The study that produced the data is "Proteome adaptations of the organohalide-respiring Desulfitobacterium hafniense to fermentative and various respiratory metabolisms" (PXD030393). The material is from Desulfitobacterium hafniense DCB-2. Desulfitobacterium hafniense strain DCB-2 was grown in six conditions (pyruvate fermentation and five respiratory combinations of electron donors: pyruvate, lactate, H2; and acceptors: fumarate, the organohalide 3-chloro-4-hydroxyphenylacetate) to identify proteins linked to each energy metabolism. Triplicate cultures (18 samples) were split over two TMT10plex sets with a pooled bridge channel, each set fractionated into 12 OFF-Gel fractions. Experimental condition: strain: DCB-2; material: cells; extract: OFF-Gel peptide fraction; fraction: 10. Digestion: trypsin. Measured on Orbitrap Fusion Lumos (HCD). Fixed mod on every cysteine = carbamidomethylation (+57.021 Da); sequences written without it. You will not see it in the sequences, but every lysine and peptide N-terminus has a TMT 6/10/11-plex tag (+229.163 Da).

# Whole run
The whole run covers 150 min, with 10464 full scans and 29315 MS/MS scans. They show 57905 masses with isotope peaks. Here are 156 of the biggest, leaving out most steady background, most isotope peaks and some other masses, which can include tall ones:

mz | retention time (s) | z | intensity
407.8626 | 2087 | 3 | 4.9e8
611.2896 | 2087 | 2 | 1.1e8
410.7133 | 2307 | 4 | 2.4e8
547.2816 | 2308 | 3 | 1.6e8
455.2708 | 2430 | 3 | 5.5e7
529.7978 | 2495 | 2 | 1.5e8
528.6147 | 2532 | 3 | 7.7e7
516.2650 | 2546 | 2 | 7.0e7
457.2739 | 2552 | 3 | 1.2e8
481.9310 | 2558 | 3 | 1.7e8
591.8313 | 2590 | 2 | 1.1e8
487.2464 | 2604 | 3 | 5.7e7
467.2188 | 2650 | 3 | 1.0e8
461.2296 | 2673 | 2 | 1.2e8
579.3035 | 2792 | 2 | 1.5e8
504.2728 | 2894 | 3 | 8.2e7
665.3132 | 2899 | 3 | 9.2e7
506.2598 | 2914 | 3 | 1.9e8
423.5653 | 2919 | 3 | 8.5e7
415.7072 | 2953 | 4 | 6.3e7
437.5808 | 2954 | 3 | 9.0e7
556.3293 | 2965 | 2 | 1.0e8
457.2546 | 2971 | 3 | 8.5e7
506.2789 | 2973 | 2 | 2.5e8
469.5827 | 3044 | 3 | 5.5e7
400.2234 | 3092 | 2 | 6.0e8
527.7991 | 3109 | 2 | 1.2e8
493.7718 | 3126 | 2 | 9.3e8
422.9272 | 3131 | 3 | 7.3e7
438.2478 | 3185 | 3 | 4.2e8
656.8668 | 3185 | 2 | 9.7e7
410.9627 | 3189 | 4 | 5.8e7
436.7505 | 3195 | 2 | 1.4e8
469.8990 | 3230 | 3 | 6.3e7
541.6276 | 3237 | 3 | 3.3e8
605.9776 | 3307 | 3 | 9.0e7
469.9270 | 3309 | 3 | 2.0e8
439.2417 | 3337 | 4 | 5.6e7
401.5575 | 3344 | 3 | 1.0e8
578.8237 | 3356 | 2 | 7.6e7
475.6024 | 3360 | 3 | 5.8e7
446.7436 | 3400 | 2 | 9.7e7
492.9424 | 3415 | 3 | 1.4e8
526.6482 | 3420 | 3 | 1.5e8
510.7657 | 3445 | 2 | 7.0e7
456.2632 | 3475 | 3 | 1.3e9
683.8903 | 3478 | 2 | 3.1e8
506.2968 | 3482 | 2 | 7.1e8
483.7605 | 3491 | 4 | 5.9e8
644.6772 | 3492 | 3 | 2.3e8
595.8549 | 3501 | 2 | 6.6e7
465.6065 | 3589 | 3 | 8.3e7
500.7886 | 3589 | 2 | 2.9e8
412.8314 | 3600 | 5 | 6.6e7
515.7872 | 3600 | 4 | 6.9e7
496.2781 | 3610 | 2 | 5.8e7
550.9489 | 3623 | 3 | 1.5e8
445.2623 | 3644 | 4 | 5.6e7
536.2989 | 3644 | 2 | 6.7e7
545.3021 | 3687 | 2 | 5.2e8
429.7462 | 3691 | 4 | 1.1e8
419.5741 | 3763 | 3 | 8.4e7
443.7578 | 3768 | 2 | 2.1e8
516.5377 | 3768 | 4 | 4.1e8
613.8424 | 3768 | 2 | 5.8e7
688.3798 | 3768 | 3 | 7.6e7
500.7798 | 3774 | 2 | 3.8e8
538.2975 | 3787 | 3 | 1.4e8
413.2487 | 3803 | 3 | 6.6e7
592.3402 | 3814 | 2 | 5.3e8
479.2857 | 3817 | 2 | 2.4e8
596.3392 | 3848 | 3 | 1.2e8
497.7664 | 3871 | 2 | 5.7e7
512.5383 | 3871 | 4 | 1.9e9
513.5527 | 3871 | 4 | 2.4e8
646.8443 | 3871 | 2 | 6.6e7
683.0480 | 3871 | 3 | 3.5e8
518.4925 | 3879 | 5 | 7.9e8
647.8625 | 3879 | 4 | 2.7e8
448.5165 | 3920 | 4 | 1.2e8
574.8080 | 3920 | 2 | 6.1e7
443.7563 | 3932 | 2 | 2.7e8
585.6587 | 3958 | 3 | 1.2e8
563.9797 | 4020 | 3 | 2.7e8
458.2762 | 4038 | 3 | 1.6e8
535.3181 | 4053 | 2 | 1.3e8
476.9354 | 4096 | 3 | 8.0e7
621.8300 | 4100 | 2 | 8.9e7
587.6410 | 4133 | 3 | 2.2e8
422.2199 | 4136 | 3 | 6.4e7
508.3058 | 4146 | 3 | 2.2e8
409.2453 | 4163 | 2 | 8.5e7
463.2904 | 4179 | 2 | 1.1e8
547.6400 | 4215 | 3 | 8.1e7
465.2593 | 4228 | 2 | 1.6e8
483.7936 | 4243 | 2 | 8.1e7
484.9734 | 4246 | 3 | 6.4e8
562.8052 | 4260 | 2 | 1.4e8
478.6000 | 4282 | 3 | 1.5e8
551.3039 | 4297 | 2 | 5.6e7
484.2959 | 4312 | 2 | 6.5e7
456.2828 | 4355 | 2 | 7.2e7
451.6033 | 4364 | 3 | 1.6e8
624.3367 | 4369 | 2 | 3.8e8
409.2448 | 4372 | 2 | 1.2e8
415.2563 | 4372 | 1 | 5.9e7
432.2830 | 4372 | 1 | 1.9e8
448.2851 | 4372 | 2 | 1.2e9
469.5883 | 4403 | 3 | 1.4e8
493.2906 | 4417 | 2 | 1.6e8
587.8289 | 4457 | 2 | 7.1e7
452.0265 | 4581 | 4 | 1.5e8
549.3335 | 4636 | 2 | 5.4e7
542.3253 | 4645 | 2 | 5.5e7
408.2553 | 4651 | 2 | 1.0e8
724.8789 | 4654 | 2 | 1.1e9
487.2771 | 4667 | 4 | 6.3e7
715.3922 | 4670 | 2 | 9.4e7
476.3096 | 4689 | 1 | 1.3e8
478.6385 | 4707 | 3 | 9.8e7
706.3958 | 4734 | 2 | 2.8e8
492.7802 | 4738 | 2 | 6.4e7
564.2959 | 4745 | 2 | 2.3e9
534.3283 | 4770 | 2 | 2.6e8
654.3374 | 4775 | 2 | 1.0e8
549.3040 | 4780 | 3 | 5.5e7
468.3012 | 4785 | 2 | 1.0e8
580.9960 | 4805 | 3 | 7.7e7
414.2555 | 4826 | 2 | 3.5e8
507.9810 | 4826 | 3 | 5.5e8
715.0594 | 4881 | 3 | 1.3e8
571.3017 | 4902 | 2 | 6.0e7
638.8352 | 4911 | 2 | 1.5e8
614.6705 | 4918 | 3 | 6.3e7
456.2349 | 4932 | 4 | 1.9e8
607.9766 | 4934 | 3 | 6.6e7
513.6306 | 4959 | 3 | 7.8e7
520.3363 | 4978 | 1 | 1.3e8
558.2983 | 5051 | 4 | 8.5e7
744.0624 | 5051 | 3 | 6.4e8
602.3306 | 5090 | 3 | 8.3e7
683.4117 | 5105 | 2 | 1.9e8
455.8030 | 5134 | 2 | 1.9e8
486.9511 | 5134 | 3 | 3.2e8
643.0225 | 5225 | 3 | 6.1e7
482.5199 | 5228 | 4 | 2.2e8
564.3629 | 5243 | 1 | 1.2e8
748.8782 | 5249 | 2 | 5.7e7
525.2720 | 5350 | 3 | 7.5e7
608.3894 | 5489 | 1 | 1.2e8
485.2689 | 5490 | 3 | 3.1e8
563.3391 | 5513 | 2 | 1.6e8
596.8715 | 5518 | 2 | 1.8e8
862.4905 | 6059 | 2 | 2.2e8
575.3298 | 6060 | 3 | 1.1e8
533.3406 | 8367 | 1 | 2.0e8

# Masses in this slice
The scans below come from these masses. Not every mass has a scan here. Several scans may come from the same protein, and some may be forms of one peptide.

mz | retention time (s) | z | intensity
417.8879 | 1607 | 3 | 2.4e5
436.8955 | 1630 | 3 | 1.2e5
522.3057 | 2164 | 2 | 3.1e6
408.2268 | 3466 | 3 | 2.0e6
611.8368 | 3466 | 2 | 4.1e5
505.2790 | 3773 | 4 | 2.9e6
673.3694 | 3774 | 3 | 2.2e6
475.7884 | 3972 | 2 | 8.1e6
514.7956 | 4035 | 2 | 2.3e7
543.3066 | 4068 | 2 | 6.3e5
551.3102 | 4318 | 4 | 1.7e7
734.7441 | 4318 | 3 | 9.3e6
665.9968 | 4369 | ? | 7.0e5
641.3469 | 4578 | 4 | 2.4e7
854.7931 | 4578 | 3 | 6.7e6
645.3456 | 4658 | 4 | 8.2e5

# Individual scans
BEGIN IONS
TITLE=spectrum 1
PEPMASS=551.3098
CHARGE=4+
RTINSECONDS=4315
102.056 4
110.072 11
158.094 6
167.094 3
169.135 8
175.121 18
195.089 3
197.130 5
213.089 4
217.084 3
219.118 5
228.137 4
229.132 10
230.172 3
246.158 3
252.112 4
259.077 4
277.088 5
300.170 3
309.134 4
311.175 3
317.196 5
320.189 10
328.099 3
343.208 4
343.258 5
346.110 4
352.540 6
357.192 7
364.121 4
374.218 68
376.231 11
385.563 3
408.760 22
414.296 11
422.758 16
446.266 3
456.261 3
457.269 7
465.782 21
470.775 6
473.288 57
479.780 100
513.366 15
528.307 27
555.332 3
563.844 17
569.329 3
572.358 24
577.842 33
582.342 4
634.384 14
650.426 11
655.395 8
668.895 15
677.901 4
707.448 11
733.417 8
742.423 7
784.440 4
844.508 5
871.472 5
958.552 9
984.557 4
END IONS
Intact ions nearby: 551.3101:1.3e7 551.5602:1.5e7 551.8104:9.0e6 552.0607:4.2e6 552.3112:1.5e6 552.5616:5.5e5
Peak annotations: 102.06 imm. E, 110.07 imm. H, 158.09 y(1)-NH3+, 167.09 HG-CO internal, 169.14 PV-CO internal, 175.12 y(1)+, 195.09 HG internal, 197.13 PV internal, 217.08 SE internal, 228.14 VGA internal, 229.13 y(2)-NH3+, 230.17 tag ion, 246.16 y(2)+, 252.11 HN internal, 259.08 EM(ox)-H2O internal, 277.09 EM(ox) internal, 300.17 y(3)-NH3+, 309.13 GHN internal, 311.18 NPV internal, 317.20 y(3)+, 320.19 b(7)+++, 343.26 b(1)+, 346.11 SEM(ox)-H2O internal, 352.54 b(8)+++, 357.19 y(4)-NH3+, 364.12 SEM(ox) internal, 374.22 y(4)+, 385.56 b(9)+++, 414.30 b(2)+, 422.76 b(6)++, 456.26 y(5)-NH3+, 470.78 b(7)-H2O++, 473.29 y(5)+, 479.78 b(7)++, 513.37 b(3)+, 528.31 b(8)++, 555.33 y(6)-NH3+, 569.33 b(9)-NH3++, 572.36 y(6)+, 577.84 b(9)++, 634.38 b(10)++, 650.43 b(4)+, 655.40 y(7)-CH4SO+, 668.90 b(11)-H2O++, 677.90 b(11)++, 707.45 b(5)+, 733.42 b(12)-H2O++, 742.42 b(12)++, 784.44 y(8)-CH4SO+, 844.51 b(6)+, 871.47 y(9)-CH4SO+, 958.55 b(7)+, 984.56 y(10)-CH4SO+
Assignment: IAVHGHNPVLSEM(ox)VVGAAR
Match confidence: 0.99
Protein: Carbon monoxide dehydrogenase (Dhaf_2798, B8FXA3)

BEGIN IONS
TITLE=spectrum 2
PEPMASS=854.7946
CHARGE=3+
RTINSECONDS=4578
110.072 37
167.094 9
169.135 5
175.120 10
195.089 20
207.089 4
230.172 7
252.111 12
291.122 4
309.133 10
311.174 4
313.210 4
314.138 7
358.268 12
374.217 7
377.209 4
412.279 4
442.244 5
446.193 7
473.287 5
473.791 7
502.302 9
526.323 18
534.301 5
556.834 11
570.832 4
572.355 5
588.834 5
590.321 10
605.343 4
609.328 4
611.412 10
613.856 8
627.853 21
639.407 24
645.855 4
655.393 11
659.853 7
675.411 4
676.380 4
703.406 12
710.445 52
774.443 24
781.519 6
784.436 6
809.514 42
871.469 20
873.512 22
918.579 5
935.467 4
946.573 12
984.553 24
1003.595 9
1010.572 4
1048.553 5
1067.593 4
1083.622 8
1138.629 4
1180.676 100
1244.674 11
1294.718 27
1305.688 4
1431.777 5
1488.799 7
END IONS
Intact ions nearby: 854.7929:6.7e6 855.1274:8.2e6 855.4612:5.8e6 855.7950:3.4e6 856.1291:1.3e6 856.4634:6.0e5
Relative to scan 1, the neutral mass is about 360.15 Da heavier. Recurring here: that scan's y(1)+, y(4)+, y(5)+ and y(6)+. Shifted by that mass: scan 1's b(1)+ to 703.41 (b(4)+ here), b(2)+ to 774.44 (b(5)+ here), b(3)+ to 873.51 (b(6)+ here), b(4)+ to 1010.57 (b(7)+ here), b(5)+ to 1067.59 (b(8)+ here).
Peak annotations: 110.07 imm. H, 175.12 y(1)+, 230.17 tag ion, 309.13 GHN internal, 311.17 NPV internal, 374.22 y(4)+, 377.21 b(1)+, 412.28 b(2)-CH4SO+, 446.19 HGHN internal, 473.29 y(5)+, 526.32 b(3)-CH4SO+, 534.30 b(8)++, 572.36 y(6)+, 590.32 b(3)+, 639.41 b(4)-CH4SO+, 655.39 y(7)-CH4SO+, 659.85 b(10)++, 675.41 a(4)+, 703.41 b(4)+, 710.45 b(5)-CH4SO+, 774.44 b(5)+, 784.44 y(8)-CH4SO+, 809.51 b(6)-CH4SO+, 871.47 y(9)-CH4SO+, 873.51 b(6)+, 935.47 y(9)+, 946.57 b(7)-CH4SO+, 984.55 y(10)-CH4SO+, 1003.60 b(8)-CH4SO+, 1010.57 b(7)+, 1048.55 y(10)+, 1067.59 b(8)+, 1083.62 y(11)-CH4SO+, 1180.68 y(12)-CH4SO+, 1244.67 y(12)+, 1294.72 y(13)-CH4SO+, 1431.78 y(14)-CH4SO+, 1488.80 y(15)-CH4SO+
Assignment: M(ox)VNIAVHGHNPVLSEM(ox)VVGAAR
Match confidence: 0.99
Protein: Carbon monoxide dehydrogenase (Dhaf_2798, B8FXA3)

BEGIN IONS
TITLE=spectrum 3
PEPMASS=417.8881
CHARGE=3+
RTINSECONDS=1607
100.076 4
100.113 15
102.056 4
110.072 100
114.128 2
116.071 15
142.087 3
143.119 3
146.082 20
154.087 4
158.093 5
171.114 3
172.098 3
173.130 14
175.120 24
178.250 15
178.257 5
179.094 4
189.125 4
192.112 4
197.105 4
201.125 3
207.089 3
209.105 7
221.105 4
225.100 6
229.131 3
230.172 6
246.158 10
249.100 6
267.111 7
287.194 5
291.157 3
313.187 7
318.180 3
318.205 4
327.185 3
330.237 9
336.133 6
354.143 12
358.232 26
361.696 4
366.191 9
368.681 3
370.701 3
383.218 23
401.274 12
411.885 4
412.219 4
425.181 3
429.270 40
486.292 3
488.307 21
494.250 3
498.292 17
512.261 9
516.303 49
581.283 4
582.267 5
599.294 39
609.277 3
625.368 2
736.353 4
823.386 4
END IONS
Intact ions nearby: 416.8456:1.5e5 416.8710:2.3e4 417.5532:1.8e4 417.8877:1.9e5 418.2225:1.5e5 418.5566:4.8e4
Peak annotations: 102.06 imm. E, 110.07 imm. H, 158.09 y(1)-NH3+, 175.12 y(1)+, 192.11 y(3)++, 197.11 SH-CO internal, 207.09 SH-H2O internal, 209.11 HA internal, 225.10 SH internal, 229.13 y(2)-NH3+, 230.17 tag ion, 246.16 y(2)+, 249.10 EH-H2O internal, 267.11 EH internal, 287.19 b(1)+, 318.18 b(5)-H2O++, 327.19 b(5)++, 330.24 a(2)+, 336.13 HSE-H2O internal, 354.14 HSE internal, 358.23 b(2)+, 361.70 b(6)-H2O++, 366.19 y(3)-NH3+, 368.68 y(6)++, 370.70 b(6)++, 383.22 y(3)+, 401.27 a(3)+, 411.89 precursor-H2O+++, 412.22 precursor-H2O+++ isotope, 425.18 SEHA internal, 429.27 b(3)+, 488.31 a(4)+, 494.25 y(4)-H2O+, 498.29 b(4)-H2O+, 512.26 y(4)+, 516.30 b(4)+, 581.28 y(5)-H2O+, 582.27 y(5)-NH3+, 599.29 y(5)+, 736.35 y(6)+, 823.39 y(7)+
Assignment: GAASHSEHAR
Match confidence: 0.99
Protein: Carbon monoxide dehydrogenase (Dhaf_2798, B8FXA3)

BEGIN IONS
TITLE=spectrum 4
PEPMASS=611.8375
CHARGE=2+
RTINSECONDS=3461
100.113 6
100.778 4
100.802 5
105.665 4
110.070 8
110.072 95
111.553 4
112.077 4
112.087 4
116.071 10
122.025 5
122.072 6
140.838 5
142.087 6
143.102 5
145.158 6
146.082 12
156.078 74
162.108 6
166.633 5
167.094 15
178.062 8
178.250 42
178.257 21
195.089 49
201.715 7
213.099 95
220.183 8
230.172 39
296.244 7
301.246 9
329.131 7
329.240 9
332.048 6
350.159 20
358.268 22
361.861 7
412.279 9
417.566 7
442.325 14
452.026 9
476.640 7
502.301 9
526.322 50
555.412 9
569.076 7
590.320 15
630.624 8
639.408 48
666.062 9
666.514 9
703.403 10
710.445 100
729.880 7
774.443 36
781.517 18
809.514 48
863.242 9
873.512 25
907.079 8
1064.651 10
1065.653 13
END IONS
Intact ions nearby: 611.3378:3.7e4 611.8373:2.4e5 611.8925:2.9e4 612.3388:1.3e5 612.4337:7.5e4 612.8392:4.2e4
Compared with scan 2, this peptide measures about 1339.70 Da lighter. Shared peaks include scan 2's b(3)+, b(4)+, b(5)+ and b(6)+.
Peak annotations: 110.07 imm. H, 156.08 y(1)+, 195.09 y(2)-H2O+, 213.10 y(2)+, 230.17 tag ion, 350.16 y(3)+, 412.28 b(2)-CH4SO+, 526.32 b(3)-CH4SO+, 590.32 b(3)+, 639.41 b(4)-CH4SO+, 703.40 b(4)+, 710.45 b(5)-CH4SO+, 774.44 b(5)+, 809.51 b(6)-CH4SO+, 873.51 b(6)+
Assignment: M(ox)VNIAVHGH
Match confidence: 0.99
Protein: Carbon monoxide dehydrogenase (Dhaf_2798, B8FXA3)

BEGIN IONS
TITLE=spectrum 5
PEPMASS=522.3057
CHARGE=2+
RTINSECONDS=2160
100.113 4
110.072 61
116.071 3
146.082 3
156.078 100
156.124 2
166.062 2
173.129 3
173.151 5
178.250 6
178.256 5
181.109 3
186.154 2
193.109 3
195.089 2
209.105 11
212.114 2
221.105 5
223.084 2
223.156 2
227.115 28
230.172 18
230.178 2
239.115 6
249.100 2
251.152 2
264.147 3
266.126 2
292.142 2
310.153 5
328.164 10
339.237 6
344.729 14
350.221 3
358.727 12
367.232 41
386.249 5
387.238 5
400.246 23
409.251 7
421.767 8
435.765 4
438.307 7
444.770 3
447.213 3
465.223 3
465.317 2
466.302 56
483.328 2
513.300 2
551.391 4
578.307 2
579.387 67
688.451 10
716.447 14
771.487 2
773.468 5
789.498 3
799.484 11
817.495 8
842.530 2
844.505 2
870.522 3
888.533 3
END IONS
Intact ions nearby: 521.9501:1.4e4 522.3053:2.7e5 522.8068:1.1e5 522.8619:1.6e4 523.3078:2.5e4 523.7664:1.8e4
Peak annotations: 110.07 imm. H, 156.08 y(1)+, 209.11 y(2)-H2O+, 221.11 HT-H2O internal, 223.16 LH-CO internal, 227.12 y(2)+, 230.17 tag ion, 239.12 HT internal, 251.15 LH internal, 310.15 y(3)-H2O+, 328.16 y(3)+, 339.24 a(1)+, 350.22 VLH internal, 358.73 b(4)++, 367.23 b(1)+, 400.25 b(5)-H2O++, 409.25 b(5)++, 435.77 b(6)-H2O++, 438.31 a(2)+, 444.77 b(6)++, 447.21 y(4)-H2O+, 465.22 y(4)+, 466.30 b(2)+, 513.30 precursor-H2O++, 551.39 a(3)+, 578.31 y(5)+, 579.39 b(3)+, 688.45 a(4)+, 716.45 b(4)+, 789.50 a(5)+, 799.48 b(5)-H2O+, 817.50 b(5)+, 870.52 b(6)-H2O+, 888.53 b(6)+
Assignment: HVLHTAH
Match confidence: 0.99
Protein: Carbon monoxide dehydrogenase (Dhaf_2798, B8FXA3)

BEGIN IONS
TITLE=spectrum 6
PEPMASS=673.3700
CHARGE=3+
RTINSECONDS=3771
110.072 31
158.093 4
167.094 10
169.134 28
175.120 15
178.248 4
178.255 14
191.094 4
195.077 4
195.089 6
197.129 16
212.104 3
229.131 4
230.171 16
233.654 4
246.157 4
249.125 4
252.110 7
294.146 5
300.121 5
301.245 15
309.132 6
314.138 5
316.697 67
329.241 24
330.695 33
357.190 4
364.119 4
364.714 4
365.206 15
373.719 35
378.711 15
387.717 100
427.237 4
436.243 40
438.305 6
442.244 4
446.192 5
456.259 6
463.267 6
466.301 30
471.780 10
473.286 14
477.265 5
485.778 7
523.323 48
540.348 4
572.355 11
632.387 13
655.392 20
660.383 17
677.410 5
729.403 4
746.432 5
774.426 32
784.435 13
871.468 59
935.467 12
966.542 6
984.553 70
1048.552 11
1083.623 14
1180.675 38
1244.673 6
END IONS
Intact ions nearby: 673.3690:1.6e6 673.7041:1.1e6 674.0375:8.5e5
Relative to scan 1, the neutral mass is about 184.12 Da lighter. The peaks in common include scan 1's y(1)+, y(2)+, y(5)+ and y(6)+. Moved by the same mass, divided by the ion's charge: that scan's b(3)+ to 329.24 (b(1)+ here), b(4)+ to 466.30 (b(2)+ here), b(5)+ to 523.32 (b(3)+ here), b(6)+ to 660.38 (b(4)+ here), b(6)++ to 330.70 (b(4)++ here).
Peak annotations: 110.07 imm. H, 158.09 y(1)-NH3+, 167.09 HG-CO internal, 169.13 PV-CO internal, 175.12 y(1)+, 195.09 HG internal, 197.13 PV internal, 212.10 NP internal, 229.13 y(2)-NH3+, 230.17 tag ion, 233.65 b(2)++, 246.16 y(2)+, 252.11 HN internal, 301.25 a(1)+, 309.13 GHN internal, 329.24 b(1)+, 330.70 b(4)++, 357.19 y(4)-NH3+, 364.12 SEM(ox) internal, 378.71 b(5)-H2O++, 387.72 b(5)++, 427.24 b(6)-H2O++, 436.24 b(6)++, 438.31 a(2)+, 446.19 HGHN internal, 456.26 y(5)-NH3+, 466.30 b(2)+, 473.29 y(5)+, 477.27 b(7)-NH3++, 485.78 b(7)++, 523.32 b(3)+, 572.36 y(6)+, 632.39 a(4)+, 655.39 y(7)-CH4SO+, 660.38 b(4)+, 746.43 a(5)+, 774.43 b(5)+, 784.44 y(8)-CH4SO+, 871.47 y(9)-CH4SO+, 935.47 y(9)+, 984.55 y(10)-CH4SO+, 1048.55 y(10)+, 1083.62 b(8)+, 1180.68 y(12)-CH4SO+, 1244.67 y(12)+
Assignment: VHGHNPVLSEM(ox)VVGAAR
Match confidence: 0.99
Protein: Carbon monoxide dehydrogenase (Dhaf_2798, B8FXA3)

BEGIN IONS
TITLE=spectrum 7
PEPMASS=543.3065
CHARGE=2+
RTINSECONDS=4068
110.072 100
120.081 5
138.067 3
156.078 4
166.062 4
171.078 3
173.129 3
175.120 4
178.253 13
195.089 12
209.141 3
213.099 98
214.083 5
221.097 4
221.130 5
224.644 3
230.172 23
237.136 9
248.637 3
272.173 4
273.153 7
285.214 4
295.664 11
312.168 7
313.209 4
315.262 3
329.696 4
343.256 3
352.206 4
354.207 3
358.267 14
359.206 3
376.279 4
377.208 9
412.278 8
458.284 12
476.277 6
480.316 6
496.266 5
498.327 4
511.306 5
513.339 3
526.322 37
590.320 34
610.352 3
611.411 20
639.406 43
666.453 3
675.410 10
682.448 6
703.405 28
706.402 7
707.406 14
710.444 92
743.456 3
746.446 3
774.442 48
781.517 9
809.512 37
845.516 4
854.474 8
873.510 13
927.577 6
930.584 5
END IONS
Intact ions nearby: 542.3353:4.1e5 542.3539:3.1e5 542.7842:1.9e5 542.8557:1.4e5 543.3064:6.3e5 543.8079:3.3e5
Against scan 4, the neutral mass is about 137.06 Da lighter. The peaks in common include scan 4's b(3)+, b(4)+, b(5)+ and b(6)+. Moved by the same mass: that scan's y(3)+ to 213.10 (y(2)+ here).
Peak annotations: 110.07 imm. H, 195.09 y(2)-H2O+, 213.10 y(2)+, 230.17 tag ion, 312.17 y(3)+, 377.21 b(1)+, 412.28 b(2)-CH4SO+, 476.28 b(2)+, 511.31 precursor-CH4SO++, 526.32 b(3)-CH4SO+, 590.32 b(3)+, 639.41 b(4)-CH4SO+, 675.41 a(4)+, 703.41 b(4)+, 710.44 b(5)-CH4SO+, 746.45 a(5)+, 774.44 b(5)+, 809.51 b(6)-CH4SO+, 845.52 a(6)+, 873.51 b(6)+
Assignment: M(ox)VNIAVHG
Match confidence: 0.99
Protein: Carbon monoxide dehydrogenase (Dhaf_2798, B8FXA3)

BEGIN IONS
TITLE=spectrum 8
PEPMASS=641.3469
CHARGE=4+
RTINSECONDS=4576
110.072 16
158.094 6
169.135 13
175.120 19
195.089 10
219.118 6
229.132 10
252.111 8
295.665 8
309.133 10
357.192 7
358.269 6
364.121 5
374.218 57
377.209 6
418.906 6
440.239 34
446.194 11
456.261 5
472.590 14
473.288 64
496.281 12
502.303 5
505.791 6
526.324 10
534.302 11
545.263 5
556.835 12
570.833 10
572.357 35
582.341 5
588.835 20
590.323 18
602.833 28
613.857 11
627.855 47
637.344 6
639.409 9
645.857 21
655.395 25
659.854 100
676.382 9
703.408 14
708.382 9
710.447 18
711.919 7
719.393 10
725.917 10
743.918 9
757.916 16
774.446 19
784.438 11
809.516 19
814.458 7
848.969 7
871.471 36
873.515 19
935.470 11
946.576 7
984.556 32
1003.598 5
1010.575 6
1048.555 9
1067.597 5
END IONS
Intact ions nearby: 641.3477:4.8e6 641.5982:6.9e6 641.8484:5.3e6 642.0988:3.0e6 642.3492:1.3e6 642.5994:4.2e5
Same neutral mass as scan 2, at another charge and at about the same time. Shared peaks include that scan's b(8)++, b(10)++, y(1)+, y(4)+, y(5)+, y(6)+, y(9)+ and y(10)+.
Peak annotations: 110.07 imm. H, 158.09 y(1)-NH3+, 175.12 y(1)+, 195.09 HG internal, 229.13 y(2)-NH3+, 252.11 HN internal, 309.13 GHN internal, 357.19 y(4)-NH3+, 364.12 SEM(ox) internal, 374.22 y(4)+, 377.21 b(1)+, 440.24 b(10)+++, 446.19 HGHN internal, 456.26 y(5)-NH3+, 472.59 b(11)+++, 473.29 y(5)+, 505.79 b(7)++, 526.32 b(3)-CH4SO+, 534.30 b(8)++, 572.36 y(6)+, 590.32 b(3)+, 602.83 b(9)++, 639.41 b(4)-CH4SO+, 655.40 y(7)-CH4SO+, 659.85 b(10)++, 703.41 b(4)+, 708.38 b(11)++, 710.45 b(5)-CH4SO+, 719.39 y(7)+, 757.92 b(12)++, 774.45 b(5)+, 784.44 y(8)-CH4SO+, 809.52 b(6)-CH4SO+, 814.46 b(13)++, 848.97 b(14)-H2O++, 871.47 y(9)-CH4SO+, 873.52 b(6)+, 935.47 y(9)+, 946.58 b(7)-CH4SO+, 984.56 y(10)-CH4SO+, 1003.60 b(8)-CH4SO+, 1010.58 b(7)+, 1048.56 y(10)+, 1067.60 b(8)+
Assignment: M(ox)VNIAVHGHNPVLSEM(ox)VVGAAR
Match confidence: 0.99
Protein: Carbon monoxide dehydrogenase (Dhaf_2798, B8FXA3)

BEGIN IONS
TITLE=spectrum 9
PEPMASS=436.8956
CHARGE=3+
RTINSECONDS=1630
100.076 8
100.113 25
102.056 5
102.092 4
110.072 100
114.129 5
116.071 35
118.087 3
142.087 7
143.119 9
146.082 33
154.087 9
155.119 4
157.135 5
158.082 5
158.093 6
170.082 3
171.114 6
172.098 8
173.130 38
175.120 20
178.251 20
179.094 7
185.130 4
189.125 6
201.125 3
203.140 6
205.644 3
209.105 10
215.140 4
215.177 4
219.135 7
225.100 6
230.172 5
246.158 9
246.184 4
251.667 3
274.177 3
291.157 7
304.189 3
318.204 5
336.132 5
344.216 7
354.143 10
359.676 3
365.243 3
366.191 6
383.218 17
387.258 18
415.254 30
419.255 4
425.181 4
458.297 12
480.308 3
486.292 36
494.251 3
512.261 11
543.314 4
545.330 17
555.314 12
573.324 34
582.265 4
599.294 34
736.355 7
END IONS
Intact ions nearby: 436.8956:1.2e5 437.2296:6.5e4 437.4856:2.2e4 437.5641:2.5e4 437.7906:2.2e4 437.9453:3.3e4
Relative to scan 3, the neutral mass is about 57.02 Da heavier. Shared peaks include that scan's y(1)+, y(2)+, y(3)+, y(4)+, y(5)+ and y(6)+. Shifted by that mass: scan 3's b(1)+ to 344.22 (b(2)+ here), b(2)+ to 415.25 (b(3)+ here), b(3)+ to 486.29 (b(4)+ here), b(4)+ to 573.32 (b(5)+ here).
Peak annotations: 102.06 imm. E, 110.07 imm. H, 158.09 y(1)-NH3+, 175.12 y(1)+, 209.11 HA internal, 225.10 SH internal, 230.17 tag ion, 246.16 y(2)+, 336.13 HSE-H2O internal, 344.22 b(2)+, 354.14 HSE internal, 359.68 y(6)-H2O++, 366.19 y(3)-NH3+, 383.22 y(3)+, 387.26 a(3)+, 415.25 b(3)+, 425.18 SEHA internal, 458.30 a(4)+, 486.29 b(4)+, 494.25 y(4)-H2O+, 512.26 y(4)+, 545.33 a(5)+, 555.31 b(5)-H2O+, 573.32 b(5)+, 582.27 y(5)-NH3+, 599.29 y(5)+, 736.36 y(6)+
Assignment: GGAASHSEHAR
Match confidence: 0.99
Protein: Carbon monoxide dehydrogenase (Dhaf_2798, B8FXA3)

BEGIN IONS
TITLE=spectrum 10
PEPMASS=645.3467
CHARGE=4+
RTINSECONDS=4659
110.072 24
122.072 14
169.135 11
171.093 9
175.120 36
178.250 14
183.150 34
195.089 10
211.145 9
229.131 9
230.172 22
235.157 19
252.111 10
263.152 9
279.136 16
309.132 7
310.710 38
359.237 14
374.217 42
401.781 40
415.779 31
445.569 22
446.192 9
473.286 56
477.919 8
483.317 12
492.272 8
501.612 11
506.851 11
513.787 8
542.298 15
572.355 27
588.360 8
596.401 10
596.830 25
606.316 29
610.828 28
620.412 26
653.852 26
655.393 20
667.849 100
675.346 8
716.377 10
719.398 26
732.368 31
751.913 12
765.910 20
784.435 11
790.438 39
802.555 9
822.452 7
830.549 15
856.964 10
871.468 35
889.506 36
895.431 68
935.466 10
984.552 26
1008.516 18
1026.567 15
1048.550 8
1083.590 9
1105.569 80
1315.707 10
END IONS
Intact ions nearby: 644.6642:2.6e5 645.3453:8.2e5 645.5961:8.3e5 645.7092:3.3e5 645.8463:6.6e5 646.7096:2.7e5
Compared with scan 2, the neutral mass is about 16.00 Da heavier. Shared peaks include that scan's y(1)+, y(4)+, y(5)+, y(6)+, y(9)+ and y(10)+. Shifted by that mass: scan 2's b(3)+ to 606.32, b(4)+ to 719.40, b(5)+ to 790.44, b(6)+ to 889.51, b(7)+ to 1026.57.
Peak annotations: 110.07 imm. H, 175.12 y(1)+, 195.09 HG internal, 229.13 y(2)-NH3+, 230.17 tag ion, 252.11 HN internal, 309.13 GHN internal, 374.22 y(4)+, 445.57 b(10)+++, 446.19 HGHN internal, 473.29 y(5)+, 477.92 b(11)+++, 492.27 b(2)+, 513.79 b(7)++, 542.30 b(8)++, 572.36 y(6)+, 606.32 b(3)+, 610.83 b(9)++, 655.39 y(7)-CH4SO+, 667.85 b(10)++, 716.38 b(11)++, 719.40 b(4)+, 765.91 b(12)++, 784.44 y(8)-CH4SO+, 790.44 b(5)+, 822.45 b(13)++, 856.96 b(14)-H2O++, 871.47 y(9)-CH4SO+, 889.51 b(6)+, 935.47 y(9)+, 984.55 y(10)-CH4SO+, 1026.57 b(7)+, 1048.55 y(10)+, 1083.59 b(8)+
Assignment: M(diox)VNIAVHGHNPVLSEM(ox)VVGAAR
Match confidence: 0.90
Protein: Carbon monoxide dehydrogenase (Dhaf_2798, B8FXA3)

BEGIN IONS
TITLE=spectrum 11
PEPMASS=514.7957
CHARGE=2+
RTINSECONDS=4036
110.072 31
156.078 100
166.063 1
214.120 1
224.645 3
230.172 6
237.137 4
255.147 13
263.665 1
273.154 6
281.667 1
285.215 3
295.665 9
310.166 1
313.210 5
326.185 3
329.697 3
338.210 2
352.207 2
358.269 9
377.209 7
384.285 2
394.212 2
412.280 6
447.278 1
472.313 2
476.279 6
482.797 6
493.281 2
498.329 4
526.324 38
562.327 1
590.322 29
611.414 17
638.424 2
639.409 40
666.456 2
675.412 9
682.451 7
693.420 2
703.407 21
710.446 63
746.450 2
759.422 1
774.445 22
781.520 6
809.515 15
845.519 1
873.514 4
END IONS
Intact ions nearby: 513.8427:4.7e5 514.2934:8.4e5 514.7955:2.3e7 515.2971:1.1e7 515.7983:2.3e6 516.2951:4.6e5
Relative to scan 7, this peptide measures about 57.02 Da lighter. Shared peaks include scan 7's b(1)+, b(2)+, b(3)+, b(4)+, b(5)+ and b(6)+. Shifted by that mass: that scan's y(2)+ to 156.08 (y(1)+ here), y(3)+ to 255.15 (y(2)+ here).
Peak annotations: 110.07 imm. H, 156.08 y(1)+, 214.12 VN internal, 230.17 tag ion, 237.14 y(2)-H2O+, 255.15 y(2)+, 326.19 y(3)+, 377.21 b(1)+, 412.28 b(2)-CH4SO+, 476.28 b(2)+, 482.80 precursor-CH4SO++, 526.32 b(3)-CH4SO+, 562.33 a(3)+, 590.32 b(3)+, 639.41 b(4)-CH4SO+, 675.41 a(4)+, 703.41 b(4)+, 710.45 b(5)-CH4SO+, 746.45 a(5)+, 774.45 b(5)+, 809.52 b(6)-CH4SO+, 845.52 a(6)+, 873.51 b(6)+
Assignment: M(ox)VNIAVH
Match confidence: 0.99
Protein: Carbon monoxide dehydrogenase (Dhaf_2798, B8FXA3)

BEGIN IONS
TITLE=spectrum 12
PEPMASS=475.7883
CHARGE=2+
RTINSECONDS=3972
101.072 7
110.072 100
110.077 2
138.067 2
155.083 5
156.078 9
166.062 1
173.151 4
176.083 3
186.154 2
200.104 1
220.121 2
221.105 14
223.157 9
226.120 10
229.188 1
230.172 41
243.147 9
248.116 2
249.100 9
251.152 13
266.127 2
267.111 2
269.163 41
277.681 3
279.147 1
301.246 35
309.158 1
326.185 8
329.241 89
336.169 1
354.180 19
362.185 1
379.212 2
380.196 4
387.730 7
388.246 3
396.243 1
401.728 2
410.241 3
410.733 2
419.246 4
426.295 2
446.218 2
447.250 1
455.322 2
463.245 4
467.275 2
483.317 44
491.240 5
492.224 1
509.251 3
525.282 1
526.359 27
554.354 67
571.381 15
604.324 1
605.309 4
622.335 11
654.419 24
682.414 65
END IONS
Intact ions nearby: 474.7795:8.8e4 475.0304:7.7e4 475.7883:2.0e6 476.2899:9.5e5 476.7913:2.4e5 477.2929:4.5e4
Peak annotations: 101.07 imm. Q, 110.07 imm. H, 155.08 PG internal, 200.10 AQ internal, 226.12 y(4)-NH3++, 230.17 tag ion, 251.15 y(2)-H2O+, 266.13 QH internal, 269.16 y(2)+, 301.25 a(1)+, 329.24 b(1)+, 354.18 PGAQ internal, 379.21 y(3)-H2O+, 380.20 y(3)-NH3+, 401.73 b(6)-NH3++, 410.24 b(6)++, 426.30 b(2)+, 455.32 a(3)+, 467.28 precursor-NH3++, 483.32 b(3)+, 491.24 PGAQH internal, 525.28 y(5)+, 526.36 a(4)+, 554.35 b(4)+, 605.31 y(6)-NH3+, 622.34 y(6)+, 654.42 a(5)+, 682.41 b(5)+
Assignment: VPGAQHL
Match confidence: 0.99
Protein: Carbon monoxide dehydrogenase (Dhaf_2798, B8FXA3)

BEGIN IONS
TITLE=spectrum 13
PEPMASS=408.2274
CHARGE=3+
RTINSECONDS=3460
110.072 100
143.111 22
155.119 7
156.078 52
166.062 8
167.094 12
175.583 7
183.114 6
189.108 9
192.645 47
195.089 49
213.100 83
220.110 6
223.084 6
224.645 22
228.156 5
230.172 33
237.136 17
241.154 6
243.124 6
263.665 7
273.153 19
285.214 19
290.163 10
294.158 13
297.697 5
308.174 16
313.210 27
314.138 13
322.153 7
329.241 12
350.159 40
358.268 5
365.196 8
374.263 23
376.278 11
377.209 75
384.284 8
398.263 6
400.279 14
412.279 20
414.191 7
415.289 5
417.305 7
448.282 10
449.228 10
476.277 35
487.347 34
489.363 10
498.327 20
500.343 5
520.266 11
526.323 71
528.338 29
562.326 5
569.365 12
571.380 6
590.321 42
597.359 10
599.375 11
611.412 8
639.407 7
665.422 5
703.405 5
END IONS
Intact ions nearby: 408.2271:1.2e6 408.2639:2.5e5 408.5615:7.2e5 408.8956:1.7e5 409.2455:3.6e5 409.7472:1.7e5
Same neutral mass as scan 4, at another charge and at about the same time. Shared peaks include that scan's b(3)+, b(4)+, y(1)+, y(2)+ and y(3)+.
Peak annotations: 110.07 imm. H, 156.08 y(1)+, 175.58 y(3)++, 195.09 y(2)-H2O+, 213.10 y(2)+, 230.17 tag ion, 294.16 VHG internal, 308.17 AVH internal, 350.16 y(3)+, 365.20 AVHG internal, 377.21 b(1)+, 412.28 b(2)-CH4SO+, 448.28 a(2)+, 449.23 y(4)+, 476.28 b(2)+, 520.27 y(5)+, 526.32 b(3)-CH4SO+, 562.33 a(3)+, 590.32 b(3)+, 639.41 b(4)-CH4SO+, 703.41 b(4)+
Assignment: M(ox)VNIAVHGH
Match confidence: 0.99
Protein: Carbon monoxide dehydrogenase (Dhaf_2798, B8FXA3)

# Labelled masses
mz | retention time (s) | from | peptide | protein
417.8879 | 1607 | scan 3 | GAASHSEHAR | Carbon monoxide dehydrogenase (B8FXA3)
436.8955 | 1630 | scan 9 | GGAASHSEHAR | Carbon monoxide dehydrogenase (B8FXA3)
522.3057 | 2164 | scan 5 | HVLHTAH | Carbon monoxide dehydrogenase (B8FXA3)
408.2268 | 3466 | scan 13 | M(ox)VNIAVHGH | Carbon monoxide dehydrogenase (B8FXA3)
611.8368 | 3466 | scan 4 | M(ox)VNIAVHGH | Carbon monoxide dehydrogenase (B8FXA3)
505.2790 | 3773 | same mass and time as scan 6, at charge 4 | VHGHNPVLSEM(ox)VVGAAR | Carbon monoxide dehydrogenase (B8FXA3)
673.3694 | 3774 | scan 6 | VHGHNPVLSEM(ox)VVGAAR | Carbon monoxide dehydrogenase (B8FXA3)
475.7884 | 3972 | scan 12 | VPGAQHL | Carbon monoxide dehydrogenase (B8FXA3)
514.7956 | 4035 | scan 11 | M(ox)VNIAVH | Carbon monoxide dehydrogenase (B8FXA3)
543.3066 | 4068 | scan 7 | M(ox)VNIAVHG | Carbon monoxide dehydrogenase (B8FXA3)
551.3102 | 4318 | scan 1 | IAVHGHNPVLSEM(ox)VVGAAR | Carbon monoxide dehydrogenase (B8FXA3)
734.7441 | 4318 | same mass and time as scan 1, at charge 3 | IAVHGHNPVLSEM(ox)VVGAAR | Carbon monoxide dehydrogenase (B8FXA3)
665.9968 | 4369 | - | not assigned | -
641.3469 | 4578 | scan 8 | M(ox)VNIAVHGHNPVLSEM(ox)VVGAAR | Carbon monoxide dehydrogenase (B8FXA3)
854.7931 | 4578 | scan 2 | M(ox)VNIAVHGHNPVLSEM(ox)VVGAAR | Carbon monoxide dehydrogenase (B8FXA3)
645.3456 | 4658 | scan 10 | M(diox)VNIAVHGHNPVLSEM(ox)VVGAAR | Carbon monoxide dehydrogenase (B8FXA3)

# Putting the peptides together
- Scans 1, 2, 3, 4, 5, 6, 7, 8, 9, 10, 11, 12 and 13: 10 peptides of Carbon monoxide dehydrogenase (Dhaf_2798, B8FXA3). These scans cover residues 108-125, 274-295 and 379-385 of its 672 residues.